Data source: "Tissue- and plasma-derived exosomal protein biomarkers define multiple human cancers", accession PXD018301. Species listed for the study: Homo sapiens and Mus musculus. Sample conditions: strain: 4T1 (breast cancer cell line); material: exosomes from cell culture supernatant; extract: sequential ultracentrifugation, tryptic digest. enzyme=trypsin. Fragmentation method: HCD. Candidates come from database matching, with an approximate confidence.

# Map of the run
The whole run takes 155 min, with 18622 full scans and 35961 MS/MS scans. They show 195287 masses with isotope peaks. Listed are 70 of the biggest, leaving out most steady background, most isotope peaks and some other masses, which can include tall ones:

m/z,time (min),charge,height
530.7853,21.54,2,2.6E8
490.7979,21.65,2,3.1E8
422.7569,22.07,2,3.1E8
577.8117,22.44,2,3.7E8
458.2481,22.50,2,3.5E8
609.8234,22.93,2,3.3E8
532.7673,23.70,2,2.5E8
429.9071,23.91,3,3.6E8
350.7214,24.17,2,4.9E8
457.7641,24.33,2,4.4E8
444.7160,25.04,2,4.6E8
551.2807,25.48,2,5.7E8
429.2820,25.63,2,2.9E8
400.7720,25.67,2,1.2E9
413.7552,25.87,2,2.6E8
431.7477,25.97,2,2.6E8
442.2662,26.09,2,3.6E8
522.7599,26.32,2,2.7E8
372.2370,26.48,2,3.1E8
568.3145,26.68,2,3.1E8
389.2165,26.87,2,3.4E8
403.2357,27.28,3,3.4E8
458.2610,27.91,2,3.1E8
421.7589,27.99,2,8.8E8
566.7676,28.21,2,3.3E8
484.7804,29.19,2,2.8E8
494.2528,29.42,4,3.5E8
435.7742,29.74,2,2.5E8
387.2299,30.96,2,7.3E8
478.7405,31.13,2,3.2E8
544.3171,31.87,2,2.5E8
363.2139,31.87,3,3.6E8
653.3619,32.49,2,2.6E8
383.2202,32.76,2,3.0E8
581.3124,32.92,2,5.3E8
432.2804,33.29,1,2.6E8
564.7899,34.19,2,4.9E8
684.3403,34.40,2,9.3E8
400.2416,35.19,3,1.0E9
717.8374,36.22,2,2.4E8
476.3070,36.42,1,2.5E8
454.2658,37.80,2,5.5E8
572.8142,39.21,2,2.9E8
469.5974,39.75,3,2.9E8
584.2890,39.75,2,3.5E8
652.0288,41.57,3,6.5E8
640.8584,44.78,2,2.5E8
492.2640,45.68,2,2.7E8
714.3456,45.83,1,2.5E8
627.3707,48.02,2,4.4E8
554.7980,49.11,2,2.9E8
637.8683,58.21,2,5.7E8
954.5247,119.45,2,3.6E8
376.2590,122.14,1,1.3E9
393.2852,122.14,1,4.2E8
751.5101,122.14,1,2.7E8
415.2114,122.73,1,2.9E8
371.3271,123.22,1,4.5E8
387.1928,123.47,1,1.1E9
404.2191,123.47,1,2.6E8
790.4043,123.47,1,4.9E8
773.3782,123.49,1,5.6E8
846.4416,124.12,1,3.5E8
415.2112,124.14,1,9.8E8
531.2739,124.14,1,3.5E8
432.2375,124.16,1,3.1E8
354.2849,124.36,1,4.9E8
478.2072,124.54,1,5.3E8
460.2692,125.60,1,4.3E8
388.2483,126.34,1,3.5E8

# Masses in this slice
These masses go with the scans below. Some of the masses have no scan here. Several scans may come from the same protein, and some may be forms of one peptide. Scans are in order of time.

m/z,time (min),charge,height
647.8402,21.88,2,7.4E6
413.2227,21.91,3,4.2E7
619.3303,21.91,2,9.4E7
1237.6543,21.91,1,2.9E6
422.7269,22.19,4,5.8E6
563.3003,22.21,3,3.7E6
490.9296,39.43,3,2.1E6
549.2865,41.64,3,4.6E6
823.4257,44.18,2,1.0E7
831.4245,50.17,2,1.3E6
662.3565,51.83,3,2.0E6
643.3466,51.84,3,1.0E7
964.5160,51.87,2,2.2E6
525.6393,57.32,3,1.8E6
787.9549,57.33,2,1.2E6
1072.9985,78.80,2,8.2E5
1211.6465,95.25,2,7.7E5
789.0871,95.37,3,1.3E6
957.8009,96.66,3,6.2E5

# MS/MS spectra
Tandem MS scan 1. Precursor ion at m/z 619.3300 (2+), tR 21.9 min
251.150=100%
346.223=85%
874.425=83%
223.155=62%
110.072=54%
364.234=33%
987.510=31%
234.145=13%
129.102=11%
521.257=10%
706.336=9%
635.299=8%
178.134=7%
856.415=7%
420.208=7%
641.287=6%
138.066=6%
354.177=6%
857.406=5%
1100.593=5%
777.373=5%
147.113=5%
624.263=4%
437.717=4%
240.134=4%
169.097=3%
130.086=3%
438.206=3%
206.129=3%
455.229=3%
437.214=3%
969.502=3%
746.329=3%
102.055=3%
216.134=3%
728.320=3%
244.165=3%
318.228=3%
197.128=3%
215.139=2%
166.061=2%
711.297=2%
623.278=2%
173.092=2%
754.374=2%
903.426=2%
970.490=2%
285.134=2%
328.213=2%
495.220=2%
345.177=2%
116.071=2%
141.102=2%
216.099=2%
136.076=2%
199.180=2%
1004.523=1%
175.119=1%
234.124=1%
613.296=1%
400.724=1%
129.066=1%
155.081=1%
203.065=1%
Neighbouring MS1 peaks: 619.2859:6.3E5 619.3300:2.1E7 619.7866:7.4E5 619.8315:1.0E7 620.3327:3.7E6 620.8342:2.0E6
Proposed sequence: HLIPAANTGESK 0.99
Marked peaks: [(147.113, "y1"), (234.145, "y2"), (420.208, "y4"), (521.257, "y5"), (635.299, "y6"), (706.336, "y7"), (777.373, "y8"), (874.425, "y9"), (437.717, "y9^2"), (987.510, "y10"), (1100.593, "y11"), (251.150, "b2"), (364.234, "b3"), (1004.523, "b10"), (129.102, "y1-18"), (130.086, "y1-17"), (216.134, "y2-18"), (345.177, "y3-18"), (856.415, "y9-18"), (857.406, "y9-17"), (969.502, "y10-18"), (970.490, "y10-17"), (346.223, "b3-18"), (400.724, "b8-18^2"), (223.155, "a2"), (141.102, "PA-28 internal"), (169.097, "PA internal"), (216.099, "NT internal"), (240.134, "PAA internal"), (354.177, "PAAN internal"), (102.055, "imm E"), (110.072, "imm H")]

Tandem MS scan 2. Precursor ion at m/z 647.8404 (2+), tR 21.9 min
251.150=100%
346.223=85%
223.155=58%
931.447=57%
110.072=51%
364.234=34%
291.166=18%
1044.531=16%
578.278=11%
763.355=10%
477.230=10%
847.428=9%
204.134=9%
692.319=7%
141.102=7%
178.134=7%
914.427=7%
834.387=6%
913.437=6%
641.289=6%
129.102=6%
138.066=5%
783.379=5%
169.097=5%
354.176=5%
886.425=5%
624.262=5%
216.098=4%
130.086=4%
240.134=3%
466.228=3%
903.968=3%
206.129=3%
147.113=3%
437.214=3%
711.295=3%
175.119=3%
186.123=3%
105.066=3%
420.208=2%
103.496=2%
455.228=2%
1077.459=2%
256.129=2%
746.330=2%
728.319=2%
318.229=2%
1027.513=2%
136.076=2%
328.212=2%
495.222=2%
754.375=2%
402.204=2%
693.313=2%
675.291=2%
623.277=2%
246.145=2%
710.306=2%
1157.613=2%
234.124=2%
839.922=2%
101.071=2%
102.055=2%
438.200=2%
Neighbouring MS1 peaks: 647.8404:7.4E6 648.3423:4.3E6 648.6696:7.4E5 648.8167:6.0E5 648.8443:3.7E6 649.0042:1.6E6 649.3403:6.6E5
Proposed sequence: HLIPAANTGESK[Carbamidomethyl] 0.30 or HLIPAANTGE[Carbamidomethyl]SK 0.15 or another sequence or form 0.55
The doubt is over which residue is modified.
Marked peaks (best match): [(204.134, "y1"), (291.166, "y2"), (420.208, "y3"), (477.230, "y4"), (578.278, "y5"), (692.319, "y6"), (763.355, "y7"), (834.387, "y8"), (931.447, "y9"), (466.228, "y9^2"), (1044.531, "y10"), (1157.613, "y11"), (251.150, "b2"), (364.234, "b3"), (186.123, "y1-18"), (675.291, "y6-17"), (746.330, "y7-17"), (913.437, "y9-18"), (914.427, "y9-17"), (1027.513, "y10-17"), (346.223, "b3-18"), (223.155, "a2"), (141.102, "PA-28 internal"), (169.097, "PA internal"), (216.098, "NT internal"), (240.134, "PAA internal"), (354.176, "PAAN internal"), (455.228, "PAANT internal"), (102.055, "imm E"), (110.072, "imm H")]

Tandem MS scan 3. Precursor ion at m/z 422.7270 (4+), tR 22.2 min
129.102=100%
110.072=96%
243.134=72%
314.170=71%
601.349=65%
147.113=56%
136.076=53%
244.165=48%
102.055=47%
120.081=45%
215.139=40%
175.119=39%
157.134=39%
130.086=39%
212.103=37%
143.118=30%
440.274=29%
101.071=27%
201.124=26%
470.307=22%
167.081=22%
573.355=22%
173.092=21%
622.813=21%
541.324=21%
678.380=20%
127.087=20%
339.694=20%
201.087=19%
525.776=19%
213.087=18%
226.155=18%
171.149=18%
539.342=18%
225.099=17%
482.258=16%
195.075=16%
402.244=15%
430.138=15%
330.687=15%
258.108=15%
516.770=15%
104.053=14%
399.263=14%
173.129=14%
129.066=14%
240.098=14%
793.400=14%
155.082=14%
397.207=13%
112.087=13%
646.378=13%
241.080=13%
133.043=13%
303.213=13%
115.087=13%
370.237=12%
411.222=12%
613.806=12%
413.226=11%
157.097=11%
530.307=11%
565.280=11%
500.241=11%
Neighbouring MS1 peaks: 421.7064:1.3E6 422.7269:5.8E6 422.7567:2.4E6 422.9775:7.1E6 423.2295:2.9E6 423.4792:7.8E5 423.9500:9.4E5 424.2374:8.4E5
Proposed sequence: LEAIPNSGLDHTHRK 0.99
Marked peaks: [(147.113, "y1"), (303.213, "y2"), (440.274, "y3"), (541.324, "y4"), (678.380, "y5"), (339.694, "y5^2"), (793.400, "y6"), (397.207, "y6^2"), (482.258, "y8^2"), (525.776, "y9^2"), (243.134, "b2"), (314.170, "b3"), (129.102, "y1-18"), (130.086, "y1-17"), (330.687, "y5-18^2"), (516.770, "y9-18^2"), (622.813, "y11-17^2"), (565.280, "b11-18^2"), (215.139, "a2"), (411.222, "EAIP internal"), (102.055, "imm E"), (110.072, "imm H"), (112.087, "imm R-17")]

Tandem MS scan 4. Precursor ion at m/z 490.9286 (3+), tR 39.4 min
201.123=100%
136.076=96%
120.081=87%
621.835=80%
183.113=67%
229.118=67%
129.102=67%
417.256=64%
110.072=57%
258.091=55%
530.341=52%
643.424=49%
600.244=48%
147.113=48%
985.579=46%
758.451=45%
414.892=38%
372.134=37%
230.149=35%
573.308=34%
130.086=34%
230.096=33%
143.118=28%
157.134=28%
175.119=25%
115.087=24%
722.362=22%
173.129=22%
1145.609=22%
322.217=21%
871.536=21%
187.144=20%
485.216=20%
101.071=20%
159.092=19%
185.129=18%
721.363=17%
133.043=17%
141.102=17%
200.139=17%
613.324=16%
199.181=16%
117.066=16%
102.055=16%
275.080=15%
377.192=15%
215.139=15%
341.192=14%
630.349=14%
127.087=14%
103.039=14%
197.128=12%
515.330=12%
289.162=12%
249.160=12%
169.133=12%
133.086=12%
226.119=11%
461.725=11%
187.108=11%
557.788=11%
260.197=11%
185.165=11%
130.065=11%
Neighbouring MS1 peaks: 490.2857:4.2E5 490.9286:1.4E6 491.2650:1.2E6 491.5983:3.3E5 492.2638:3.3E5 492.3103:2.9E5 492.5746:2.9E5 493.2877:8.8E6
Proposed sequence: LDPC[Carbamidomethyl]NLDLINRK 0.99
Marked peaks: [(147.113, "y1"), (417.256, "y3"), (530.341, "y4"), (643.424, "y5"), (322.217, "y5^2"), (758.451, "y6"), (871.536, "y7"), (985.579, "y8"), (1145.609, "y9"), (573.308, "y9^2"), (621.835, "y10^2"), (414.892, "y10^3"), (229.118, "b2"), (600.244, "b5"), (129.102, "y1-18"), (130.086, "y1-17"), (613.324, "y10-17^2"), (201.123, "a2"), (372.134, "PC[Carbamidomethyl]N internal"), (485.216, "PC[Carbamidomethyl]NL internal"), (133.043, "imm C(cam)")]

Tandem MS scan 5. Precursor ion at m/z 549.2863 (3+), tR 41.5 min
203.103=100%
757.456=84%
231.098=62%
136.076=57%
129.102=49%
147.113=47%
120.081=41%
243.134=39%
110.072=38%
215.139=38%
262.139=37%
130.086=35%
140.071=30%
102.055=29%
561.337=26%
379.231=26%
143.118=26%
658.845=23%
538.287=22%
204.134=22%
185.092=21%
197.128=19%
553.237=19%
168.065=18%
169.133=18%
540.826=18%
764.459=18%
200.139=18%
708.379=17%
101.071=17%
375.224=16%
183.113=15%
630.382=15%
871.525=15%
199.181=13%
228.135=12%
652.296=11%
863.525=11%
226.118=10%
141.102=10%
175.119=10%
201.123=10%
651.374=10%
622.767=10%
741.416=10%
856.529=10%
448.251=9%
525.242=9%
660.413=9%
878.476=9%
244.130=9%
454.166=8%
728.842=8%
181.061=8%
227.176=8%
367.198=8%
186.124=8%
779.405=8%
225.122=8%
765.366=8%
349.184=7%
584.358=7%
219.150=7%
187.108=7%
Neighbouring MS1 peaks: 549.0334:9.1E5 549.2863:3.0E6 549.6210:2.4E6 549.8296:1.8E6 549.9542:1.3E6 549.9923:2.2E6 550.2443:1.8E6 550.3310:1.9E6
Proposed sequence: TEVSS[Formyl]NHVLIYLDK 0.45 or TEVS[Formyl]SNHVLIYLDK 0.45
The doubt is over which residue is modified.
Marked peaks (best match): [(147.113, "y1"), (262.139, "y2"), (375.224, "y3"), (538.287, "y4"), (651.374, "y5"), (764.459, "y6"), (863.525, "y7"), (658.845, "y11^2"), (708.379, "y12^2"), (231.098, "b2"), (129.102, "y1-18"), (130.086, "y1-17"), (244.130, "y2-18"), (203.103, "a2"), (454.166, "SS[Formyl]NH internal"), (102.055, "imm E"), (110.072, "imm H"), (136.076, "imm Y")]

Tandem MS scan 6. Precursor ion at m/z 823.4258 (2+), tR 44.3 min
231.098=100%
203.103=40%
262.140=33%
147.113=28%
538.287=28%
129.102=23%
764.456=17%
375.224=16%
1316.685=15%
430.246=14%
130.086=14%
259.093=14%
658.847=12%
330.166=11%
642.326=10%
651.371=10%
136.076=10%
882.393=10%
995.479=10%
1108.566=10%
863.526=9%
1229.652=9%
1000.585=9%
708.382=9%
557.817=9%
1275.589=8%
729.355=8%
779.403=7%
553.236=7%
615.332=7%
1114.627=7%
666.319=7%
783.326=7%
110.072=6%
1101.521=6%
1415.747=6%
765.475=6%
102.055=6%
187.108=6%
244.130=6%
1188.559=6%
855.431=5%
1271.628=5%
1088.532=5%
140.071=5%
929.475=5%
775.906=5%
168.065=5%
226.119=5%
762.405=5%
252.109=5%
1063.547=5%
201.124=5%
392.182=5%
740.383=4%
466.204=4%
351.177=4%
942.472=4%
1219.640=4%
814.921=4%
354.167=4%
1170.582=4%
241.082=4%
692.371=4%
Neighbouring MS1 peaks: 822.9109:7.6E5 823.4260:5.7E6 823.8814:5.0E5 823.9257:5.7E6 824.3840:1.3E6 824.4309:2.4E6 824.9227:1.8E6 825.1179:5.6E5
Proposed sequence: TEVSS[Formyl]NHVLIYLDK 0.90
Marked peaks: [(147.113, "y1"), (262.140, "y2"), (375.224, "y3"), (538.287, "y4"), (651.371, "y5"), (764.456, "y6"), (863.526, "y7"), (1000.585, "y8"), (1114.627, "y9"), (557.817, "y9^2"), (1229.652, "y10"), (615.332, "y10^2"), (1316.685, "y11"), (658.847, "y11^2"), (1415.747, "y12"), (708.382, "y12^2"), (231.098, "b2"), (330.166, "b3"), (783.326, "b7"), (882.393, "b8"), (995.479, "b9"), (1108.566, "b10"), (1271.628, "b11"), (129.102, "y1-18"), (130.086, "y1-17"), (244.130, "y2-18"), (203.103, "a2"), (187.108, "VS internal"), (252.109, "NH internal"), (351.177, "NHV internal"), (392.182, "YLD internal"), (466.204, "S[Formyl]NHV internal"), (102.055, "imm E"), (110.072, "imm H"), (136.076, "imm Y")]

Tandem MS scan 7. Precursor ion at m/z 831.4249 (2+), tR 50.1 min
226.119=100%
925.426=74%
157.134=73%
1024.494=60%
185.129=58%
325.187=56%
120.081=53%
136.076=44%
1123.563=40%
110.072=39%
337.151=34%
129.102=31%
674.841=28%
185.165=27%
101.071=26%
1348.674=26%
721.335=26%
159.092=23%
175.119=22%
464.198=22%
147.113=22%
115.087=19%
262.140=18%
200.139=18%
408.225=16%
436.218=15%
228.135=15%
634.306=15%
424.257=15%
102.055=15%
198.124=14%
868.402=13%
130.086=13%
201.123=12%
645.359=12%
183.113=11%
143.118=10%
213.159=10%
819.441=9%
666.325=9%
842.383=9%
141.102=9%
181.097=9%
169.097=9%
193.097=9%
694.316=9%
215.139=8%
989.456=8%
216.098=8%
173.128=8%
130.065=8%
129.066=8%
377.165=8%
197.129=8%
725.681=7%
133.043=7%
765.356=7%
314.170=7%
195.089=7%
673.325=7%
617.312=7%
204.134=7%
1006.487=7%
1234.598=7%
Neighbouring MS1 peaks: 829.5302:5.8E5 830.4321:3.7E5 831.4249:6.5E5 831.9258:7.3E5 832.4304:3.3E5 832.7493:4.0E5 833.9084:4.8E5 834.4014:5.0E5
Proposed sequence: AIEPQVVGFSGLSDDK 0.99
Marked peaks: [(147.113, "y1"), (262.140, "y2"), (377.165, "y3"), (464.198, "y4"), (634.306, "y6"), (721.335, "y7"), (868.402, "y8"), (925.426, "y9"), (1024.494, "y10"), (1123.563, "y11"), (1348.674, "y13"), (674.841, "y13^2"), (185.129, "b2"), (314.170, "b3"), (129.102, "y1-18"), (130.086, "y1-17"), (1006.487, "y10-18"), (1234.598, "y12-17"), (617.312, "y12-18^2"), (666.325, "y13-17^2"), (157.134, "a2"), (173.128, "LS-28 internal"), (183.113, "LS-18 internal"), (198.124, "PQ-28 internal"), (200.139, "QV-28 internal"), (201.123, "LS internal"), (226.119, "PQ internal"), (228.135, "QV internal"), (325.187, "PQV internal"), (424.257, "PQVV internal"), (101.071, "imm Q"), (102.055, "imm E"), (120.081, "imm F")]

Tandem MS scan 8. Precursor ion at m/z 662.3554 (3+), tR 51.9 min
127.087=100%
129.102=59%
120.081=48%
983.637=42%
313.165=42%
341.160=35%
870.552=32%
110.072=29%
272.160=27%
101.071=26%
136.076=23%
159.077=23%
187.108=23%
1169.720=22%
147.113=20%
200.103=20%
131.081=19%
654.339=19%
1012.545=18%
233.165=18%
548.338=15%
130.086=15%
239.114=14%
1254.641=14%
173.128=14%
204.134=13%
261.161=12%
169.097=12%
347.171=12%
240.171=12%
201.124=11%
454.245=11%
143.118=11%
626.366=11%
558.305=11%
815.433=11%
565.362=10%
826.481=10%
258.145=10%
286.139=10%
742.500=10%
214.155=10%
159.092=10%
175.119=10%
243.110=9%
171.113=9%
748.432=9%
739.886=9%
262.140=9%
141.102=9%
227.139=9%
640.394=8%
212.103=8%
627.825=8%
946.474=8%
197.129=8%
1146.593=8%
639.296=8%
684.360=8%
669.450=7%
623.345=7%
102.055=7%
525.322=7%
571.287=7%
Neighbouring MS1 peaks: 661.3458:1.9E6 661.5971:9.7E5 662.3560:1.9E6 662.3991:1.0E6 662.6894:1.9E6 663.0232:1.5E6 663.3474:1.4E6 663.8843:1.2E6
Proposed sequence: SALFAQINQGESITH[Carbamidomethyl]ALK 0.70 or another sequence or form 0.30
Marked peaks: [(147.113, "y1"), (525.322, "y4"), (626.366, "y5"), (826.481, "y7"), (1012.545, "y9"), (1254.641, "y11"), (627.825, "y11^2"), (684.360, "y12^2"), (159.077, "b2"), (272.160, "b3"), (129.102, "y1-18"), (130.086, "y1-17"), (739.886, "y13-17^2"), (131.081, "a2"), (347.171, "FAQ internal"), (101.071, "imm Q"), (102.055, "imm E"), (110.072, "imm H"), (120.081, "imm F")]

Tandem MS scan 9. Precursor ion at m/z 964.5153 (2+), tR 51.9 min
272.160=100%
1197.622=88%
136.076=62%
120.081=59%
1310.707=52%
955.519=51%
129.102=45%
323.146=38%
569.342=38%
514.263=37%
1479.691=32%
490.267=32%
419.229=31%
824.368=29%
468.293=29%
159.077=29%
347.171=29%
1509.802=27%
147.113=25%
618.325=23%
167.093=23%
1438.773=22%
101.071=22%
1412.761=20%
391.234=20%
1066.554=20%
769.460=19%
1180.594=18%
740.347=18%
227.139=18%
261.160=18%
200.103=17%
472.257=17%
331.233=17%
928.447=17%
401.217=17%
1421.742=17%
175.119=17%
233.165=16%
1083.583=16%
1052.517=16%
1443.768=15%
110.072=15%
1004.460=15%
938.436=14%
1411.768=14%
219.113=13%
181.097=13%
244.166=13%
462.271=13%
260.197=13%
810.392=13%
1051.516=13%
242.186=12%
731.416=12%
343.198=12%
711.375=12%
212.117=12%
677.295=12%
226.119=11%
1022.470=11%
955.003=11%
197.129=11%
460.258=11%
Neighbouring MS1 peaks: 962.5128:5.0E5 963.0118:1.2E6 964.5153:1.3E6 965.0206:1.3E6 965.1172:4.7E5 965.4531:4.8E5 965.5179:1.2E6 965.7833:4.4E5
Proposed sequence: SALFAQINQGESITHALK 0.99
Marked peaks: [(147.113, "y1"), (260.197, "y2"), (331.233, "y3"), (468.293, "y4"), (569.342, "y5"), (769.460, "y7"), (955.519, "y9"), (1083.583, "y10"), (1197.622, "y11"), (1310.707, "y12"), (1438.773, "y13"), (1509.802, "y14"), (159.077, "b2"), (272.160, "b3"), (419.229, "b4"), (490.267, "b5"), (618.325, "b6"), (731.416, "b7"), (129.102, "y1-18"), (242.186, "y2-18"), (1066.554, "y10-17"), (1180.594, "y11-17"), (1421.742, "y13-17"), (711.375, "y13-17^2"), (401.217, "b4-18"), (472.257, "b5-18"), (244.166, "a3"), (391.234, "a4"), (462.271, "a5"), (200.103, "AQ internal"), (219.113, "FA internal"), (233.165, "LF-28 internal"), (261.160, "LF internal"), (347.171, "FAQ internal"), (460.258, "LFAQ internal"), (101.071, "imm Q"), (110.072, "imm H"), (120.081, "imm F")]

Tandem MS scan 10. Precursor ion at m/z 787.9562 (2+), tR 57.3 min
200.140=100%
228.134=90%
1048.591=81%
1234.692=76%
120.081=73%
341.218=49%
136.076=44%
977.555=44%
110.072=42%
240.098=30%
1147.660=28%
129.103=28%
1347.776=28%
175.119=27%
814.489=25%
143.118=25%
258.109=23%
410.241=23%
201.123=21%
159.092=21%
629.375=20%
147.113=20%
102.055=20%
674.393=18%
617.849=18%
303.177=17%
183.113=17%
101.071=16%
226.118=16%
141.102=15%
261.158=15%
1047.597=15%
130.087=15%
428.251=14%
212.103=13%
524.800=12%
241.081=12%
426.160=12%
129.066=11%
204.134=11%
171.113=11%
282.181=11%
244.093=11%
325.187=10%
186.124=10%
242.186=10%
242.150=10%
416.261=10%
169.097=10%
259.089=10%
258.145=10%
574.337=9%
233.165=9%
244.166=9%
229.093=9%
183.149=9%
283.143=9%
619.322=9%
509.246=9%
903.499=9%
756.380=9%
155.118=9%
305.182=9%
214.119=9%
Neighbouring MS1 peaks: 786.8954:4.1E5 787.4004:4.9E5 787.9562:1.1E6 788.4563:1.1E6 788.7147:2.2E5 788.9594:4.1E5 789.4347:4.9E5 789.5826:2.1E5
Proposed sequence: NLLSVAYK[Carbamidomethyl]NVIGAR 0.90
Marked peaks: [(175.119, "y1"), (303.177, "y3"), (416.261, "y4"), (629.375, "y6"), (814.489, "y7"), (977.555, "y8"), (1048.591, "y9"), (524.800, "y9^2"), (1147.660, "y10"), (574.337, "y10^2"), (1234.692, "y11"), (617.849, "y11^2"), (1347.776, "y12"), (674.393, "y12^2"), (228.134, "b2"), (341.218, "b3"), (428.251, "b4"), (410.241, "b4-18"), (200.140, "a2"), (101.071, "GA-28 internal"), (129.066, "GA internal"), (143.118, "VA-28 internal"), (171.113, "VA internal"), (183.113, "LS-18 internal"), (186.124, "NV-28 internal"), (201.123, "LS internal"), (214.119, "NV internal"), (242.150, "IGA internal"), (258.145, "SVA internal"), (136.076, "imm Y")]

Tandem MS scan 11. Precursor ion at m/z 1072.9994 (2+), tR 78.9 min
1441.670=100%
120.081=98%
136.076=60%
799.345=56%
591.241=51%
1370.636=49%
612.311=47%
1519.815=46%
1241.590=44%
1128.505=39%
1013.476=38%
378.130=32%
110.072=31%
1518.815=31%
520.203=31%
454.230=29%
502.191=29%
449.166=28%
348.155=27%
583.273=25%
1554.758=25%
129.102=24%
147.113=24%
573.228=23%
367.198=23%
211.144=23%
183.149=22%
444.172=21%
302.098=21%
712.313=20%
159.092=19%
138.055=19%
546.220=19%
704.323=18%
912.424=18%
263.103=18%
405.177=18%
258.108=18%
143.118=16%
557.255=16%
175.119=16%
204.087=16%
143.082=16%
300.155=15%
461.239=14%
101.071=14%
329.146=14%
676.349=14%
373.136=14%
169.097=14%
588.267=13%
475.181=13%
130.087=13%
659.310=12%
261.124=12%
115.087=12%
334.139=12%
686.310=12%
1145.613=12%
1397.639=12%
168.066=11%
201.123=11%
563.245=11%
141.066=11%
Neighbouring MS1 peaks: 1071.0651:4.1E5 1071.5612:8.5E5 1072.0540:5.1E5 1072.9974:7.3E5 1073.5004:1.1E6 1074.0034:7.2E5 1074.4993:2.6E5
Proposed sequence: no peptide assigned

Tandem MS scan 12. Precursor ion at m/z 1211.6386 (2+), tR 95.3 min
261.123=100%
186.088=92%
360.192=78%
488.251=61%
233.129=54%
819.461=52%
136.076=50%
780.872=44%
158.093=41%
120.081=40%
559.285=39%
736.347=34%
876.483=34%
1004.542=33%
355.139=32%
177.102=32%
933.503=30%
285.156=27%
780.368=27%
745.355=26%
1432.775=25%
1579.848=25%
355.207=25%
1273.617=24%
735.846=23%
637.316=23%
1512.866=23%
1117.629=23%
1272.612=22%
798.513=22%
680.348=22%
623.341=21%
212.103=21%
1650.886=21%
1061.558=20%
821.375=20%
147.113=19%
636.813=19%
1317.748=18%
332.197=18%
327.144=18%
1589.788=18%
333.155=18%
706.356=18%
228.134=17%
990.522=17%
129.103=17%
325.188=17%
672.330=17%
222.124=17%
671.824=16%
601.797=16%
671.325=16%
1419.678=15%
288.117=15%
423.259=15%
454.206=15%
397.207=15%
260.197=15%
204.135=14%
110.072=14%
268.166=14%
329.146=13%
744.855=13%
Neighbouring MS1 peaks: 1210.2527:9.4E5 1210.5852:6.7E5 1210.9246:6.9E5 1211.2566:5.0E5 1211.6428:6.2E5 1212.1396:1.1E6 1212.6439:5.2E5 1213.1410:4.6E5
Proposed sequence: no peptide assigned

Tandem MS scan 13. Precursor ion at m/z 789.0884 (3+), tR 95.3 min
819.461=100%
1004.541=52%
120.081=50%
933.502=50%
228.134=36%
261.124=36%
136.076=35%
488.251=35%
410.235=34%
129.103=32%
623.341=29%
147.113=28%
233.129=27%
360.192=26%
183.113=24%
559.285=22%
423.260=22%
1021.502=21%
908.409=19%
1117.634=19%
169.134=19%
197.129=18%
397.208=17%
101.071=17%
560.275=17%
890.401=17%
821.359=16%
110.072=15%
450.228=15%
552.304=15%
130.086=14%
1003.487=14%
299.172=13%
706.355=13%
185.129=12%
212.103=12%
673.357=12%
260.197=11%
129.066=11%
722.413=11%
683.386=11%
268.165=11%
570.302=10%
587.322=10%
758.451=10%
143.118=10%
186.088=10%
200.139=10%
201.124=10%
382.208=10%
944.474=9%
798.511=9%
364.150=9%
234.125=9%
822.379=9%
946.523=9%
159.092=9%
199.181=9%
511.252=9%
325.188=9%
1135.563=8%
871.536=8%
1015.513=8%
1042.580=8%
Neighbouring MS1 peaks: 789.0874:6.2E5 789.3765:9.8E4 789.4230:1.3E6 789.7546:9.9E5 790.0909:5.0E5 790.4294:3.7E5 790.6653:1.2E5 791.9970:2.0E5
Proposed sequence: GAVPYVQAFDSLLANPVAEYLK 0.99
Marked peaks: [(147.113, "y1"), (260.197, "y2"), (423.260, "y3"), (552.304, "y4"), (623.341, "y5"), (722.413, "y6"), (819.461, "y7"), (410.235, "y7^2"), (933.502, "y8"), (1004.541, "y9"), (1117.634, "y10"), (129.066, "b2"), (228.134, "b3"), (325.188, "b4"), (488.251, "b5"), (587.322, "b6"), (129.103, "y1-18"), (130.086, "y1-17"), (101.071, "a2"), (200.139, "a3"), (169.134, "VP-28 internal"), (183.113, "SL-18 internal"), (185.129, "LA internal"), (186.088, "AN internal"), (197.129, "VP internal"), (201.124, "SL internal"), (212.103, "NP internal"), (233.129, "PY-28 internal"), (261.124, "PY internal"), (268.165, "AVP internal"), (299.172, "VQA internal"), (360.192, "VPY internal"), (364.150, "AEY internal"), (382.208, "ANPV internal"), (397.208, "PVAE internal"), (559.285, "PYVQA internal"), (560.275, "PVAEY internal"), (673.357, "PVAEYL internal"), (706.355, "PYVQAF internal"), (120.081, "imm F"), (136.076, "imm Y")]

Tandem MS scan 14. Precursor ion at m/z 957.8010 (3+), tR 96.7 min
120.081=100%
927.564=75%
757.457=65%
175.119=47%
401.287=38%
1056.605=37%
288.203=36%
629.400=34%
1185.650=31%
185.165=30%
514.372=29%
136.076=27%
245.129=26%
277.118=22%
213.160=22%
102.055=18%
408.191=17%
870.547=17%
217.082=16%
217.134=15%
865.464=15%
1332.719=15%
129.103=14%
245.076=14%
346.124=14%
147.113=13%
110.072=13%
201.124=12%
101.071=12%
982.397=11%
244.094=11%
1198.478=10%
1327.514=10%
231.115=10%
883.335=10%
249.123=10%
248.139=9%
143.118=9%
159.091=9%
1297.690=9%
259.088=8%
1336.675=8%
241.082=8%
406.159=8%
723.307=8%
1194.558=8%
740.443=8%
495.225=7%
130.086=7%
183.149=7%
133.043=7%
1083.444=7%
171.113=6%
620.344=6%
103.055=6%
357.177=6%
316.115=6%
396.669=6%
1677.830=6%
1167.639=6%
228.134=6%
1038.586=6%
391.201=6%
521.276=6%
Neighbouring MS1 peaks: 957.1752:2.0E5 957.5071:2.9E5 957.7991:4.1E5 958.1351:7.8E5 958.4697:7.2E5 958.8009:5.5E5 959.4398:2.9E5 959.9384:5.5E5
Proposed sequence: IVPFYSGGNC[Carbamidomethyl]VTDEFEEGIQDIILR 0.99
Marked peaks: [(175.119, "y1"), (288.203, "y2"), (401.287, "y3"), (514.372, "y4"), (629.400, "y5"), (757.457, "y6"), (870.547, "y7"), (927.564, "y8"), (1056.605, "y9"), (1185.650, "y10"), (1332.719, "y11"), (1677.830, "y14"), (213.160, "b2"), (620.344, "b5"), (1194.558, "b11"), (1038.586, "y9-18"), (1167.639, "y10-18"), (185.165, "a2"), (143.118, "GI-28 internal"), (171.113, "GI internal"), (201.124, "VT internal"), (217.082, "TD internal"), (217.134, "PF-28 internal"), (244.094, "QD internal"), (245.076, "DE internal"), (245.129, "PF internal"), (249.123, "EF-28 internal"), (277.118, "EF internal"), (316.115, "EEG internal"), (346.124, "TDE internal"), (357.177, "IQD internal"), (406.159, "EFE internal"), (408.191, "PFY internal"), (495.225, "PFYS internal"), (101.071, "imm Q"), (102.055, "imm E"), (120.081, "imm F"), (133.043, "imm C(cam)"), (136.076, "imm Y")]

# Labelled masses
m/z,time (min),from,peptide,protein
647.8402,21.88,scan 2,HLIPAANTGESK[Carbamidomethyl] (only a guess),"Ywhae, if the peptide is right"
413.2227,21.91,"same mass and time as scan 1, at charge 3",HLIPAANTGESK,Ywhae
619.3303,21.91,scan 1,HLIPAANTGESK,Ywhae
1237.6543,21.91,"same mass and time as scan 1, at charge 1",HLIPAANTGESK,Ywhae
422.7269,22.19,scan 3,LEAIPNSGLDHTHRK,Slc44a1
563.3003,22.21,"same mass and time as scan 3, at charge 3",LEAIPNSGLDHTHRK,Slc44a1
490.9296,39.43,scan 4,LDPC[Carbamidomethyl]NLDLINRK,Slc44a1
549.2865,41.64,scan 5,TEVSS[Formyl]NHVLIYLDK (site uncertain),A2M
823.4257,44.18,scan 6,TEVSS[Formyl]NHVLIYLDK,A2M
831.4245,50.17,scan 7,AIEPQVVGFSGLSDDK,Bag5
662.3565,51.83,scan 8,SALFAQINQGESITH[Carbamidomethyl]ALK (uncertain),"Cap1, if the peptide is right"
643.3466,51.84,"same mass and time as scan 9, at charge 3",SALFAQINQGESITHALK,Cap1
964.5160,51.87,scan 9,SALFAQINQGESITHALK,Cap1
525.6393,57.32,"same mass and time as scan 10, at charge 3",NLLSVAYK[Carbamidomethyl]NVIGAR,Ywhae
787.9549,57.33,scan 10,NLLSVAYK[Carbamidomethyl]NVIGAR,Ywhae
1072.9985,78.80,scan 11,not assigned,-
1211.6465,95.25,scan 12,not assigned,-
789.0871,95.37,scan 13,GAVPYVQAFDSLLANPVAEYLK,Cap1
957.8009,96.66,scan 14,IVPFYSGGNC[Carbamidomethyl]VTDEFEEGIQDIILR,Bag5

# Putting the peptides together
- Scans 1 and 10: 2 peptides of 14-3-3 protein epsilon (Ywhae, P62259). These scans cover residues 43-56 and 107-118 of its 255 residues. Scan 2 may belong here too.
- Scans 3 and 4: 2 peptides of Choline transporter-like protein 1 (Slc44a1, Q6X893). These scans cover residues 75-89 and 94-105 of its 653 residues.
- Scans 7 and 14: 2 peptides of BAG family molecular chaperone regulator 5 (Bag5, Q8CI32). These scans cover residues 22-37 and 109-133 of its 447 residues.
- Scans 9 and 13: 2 peptides of Adenylyl cyclase-associated protein 1 (Cap1, P40124). These scans cover residues 38-59 and 254-271 of its 474 residues. Scan 8 may belong here too.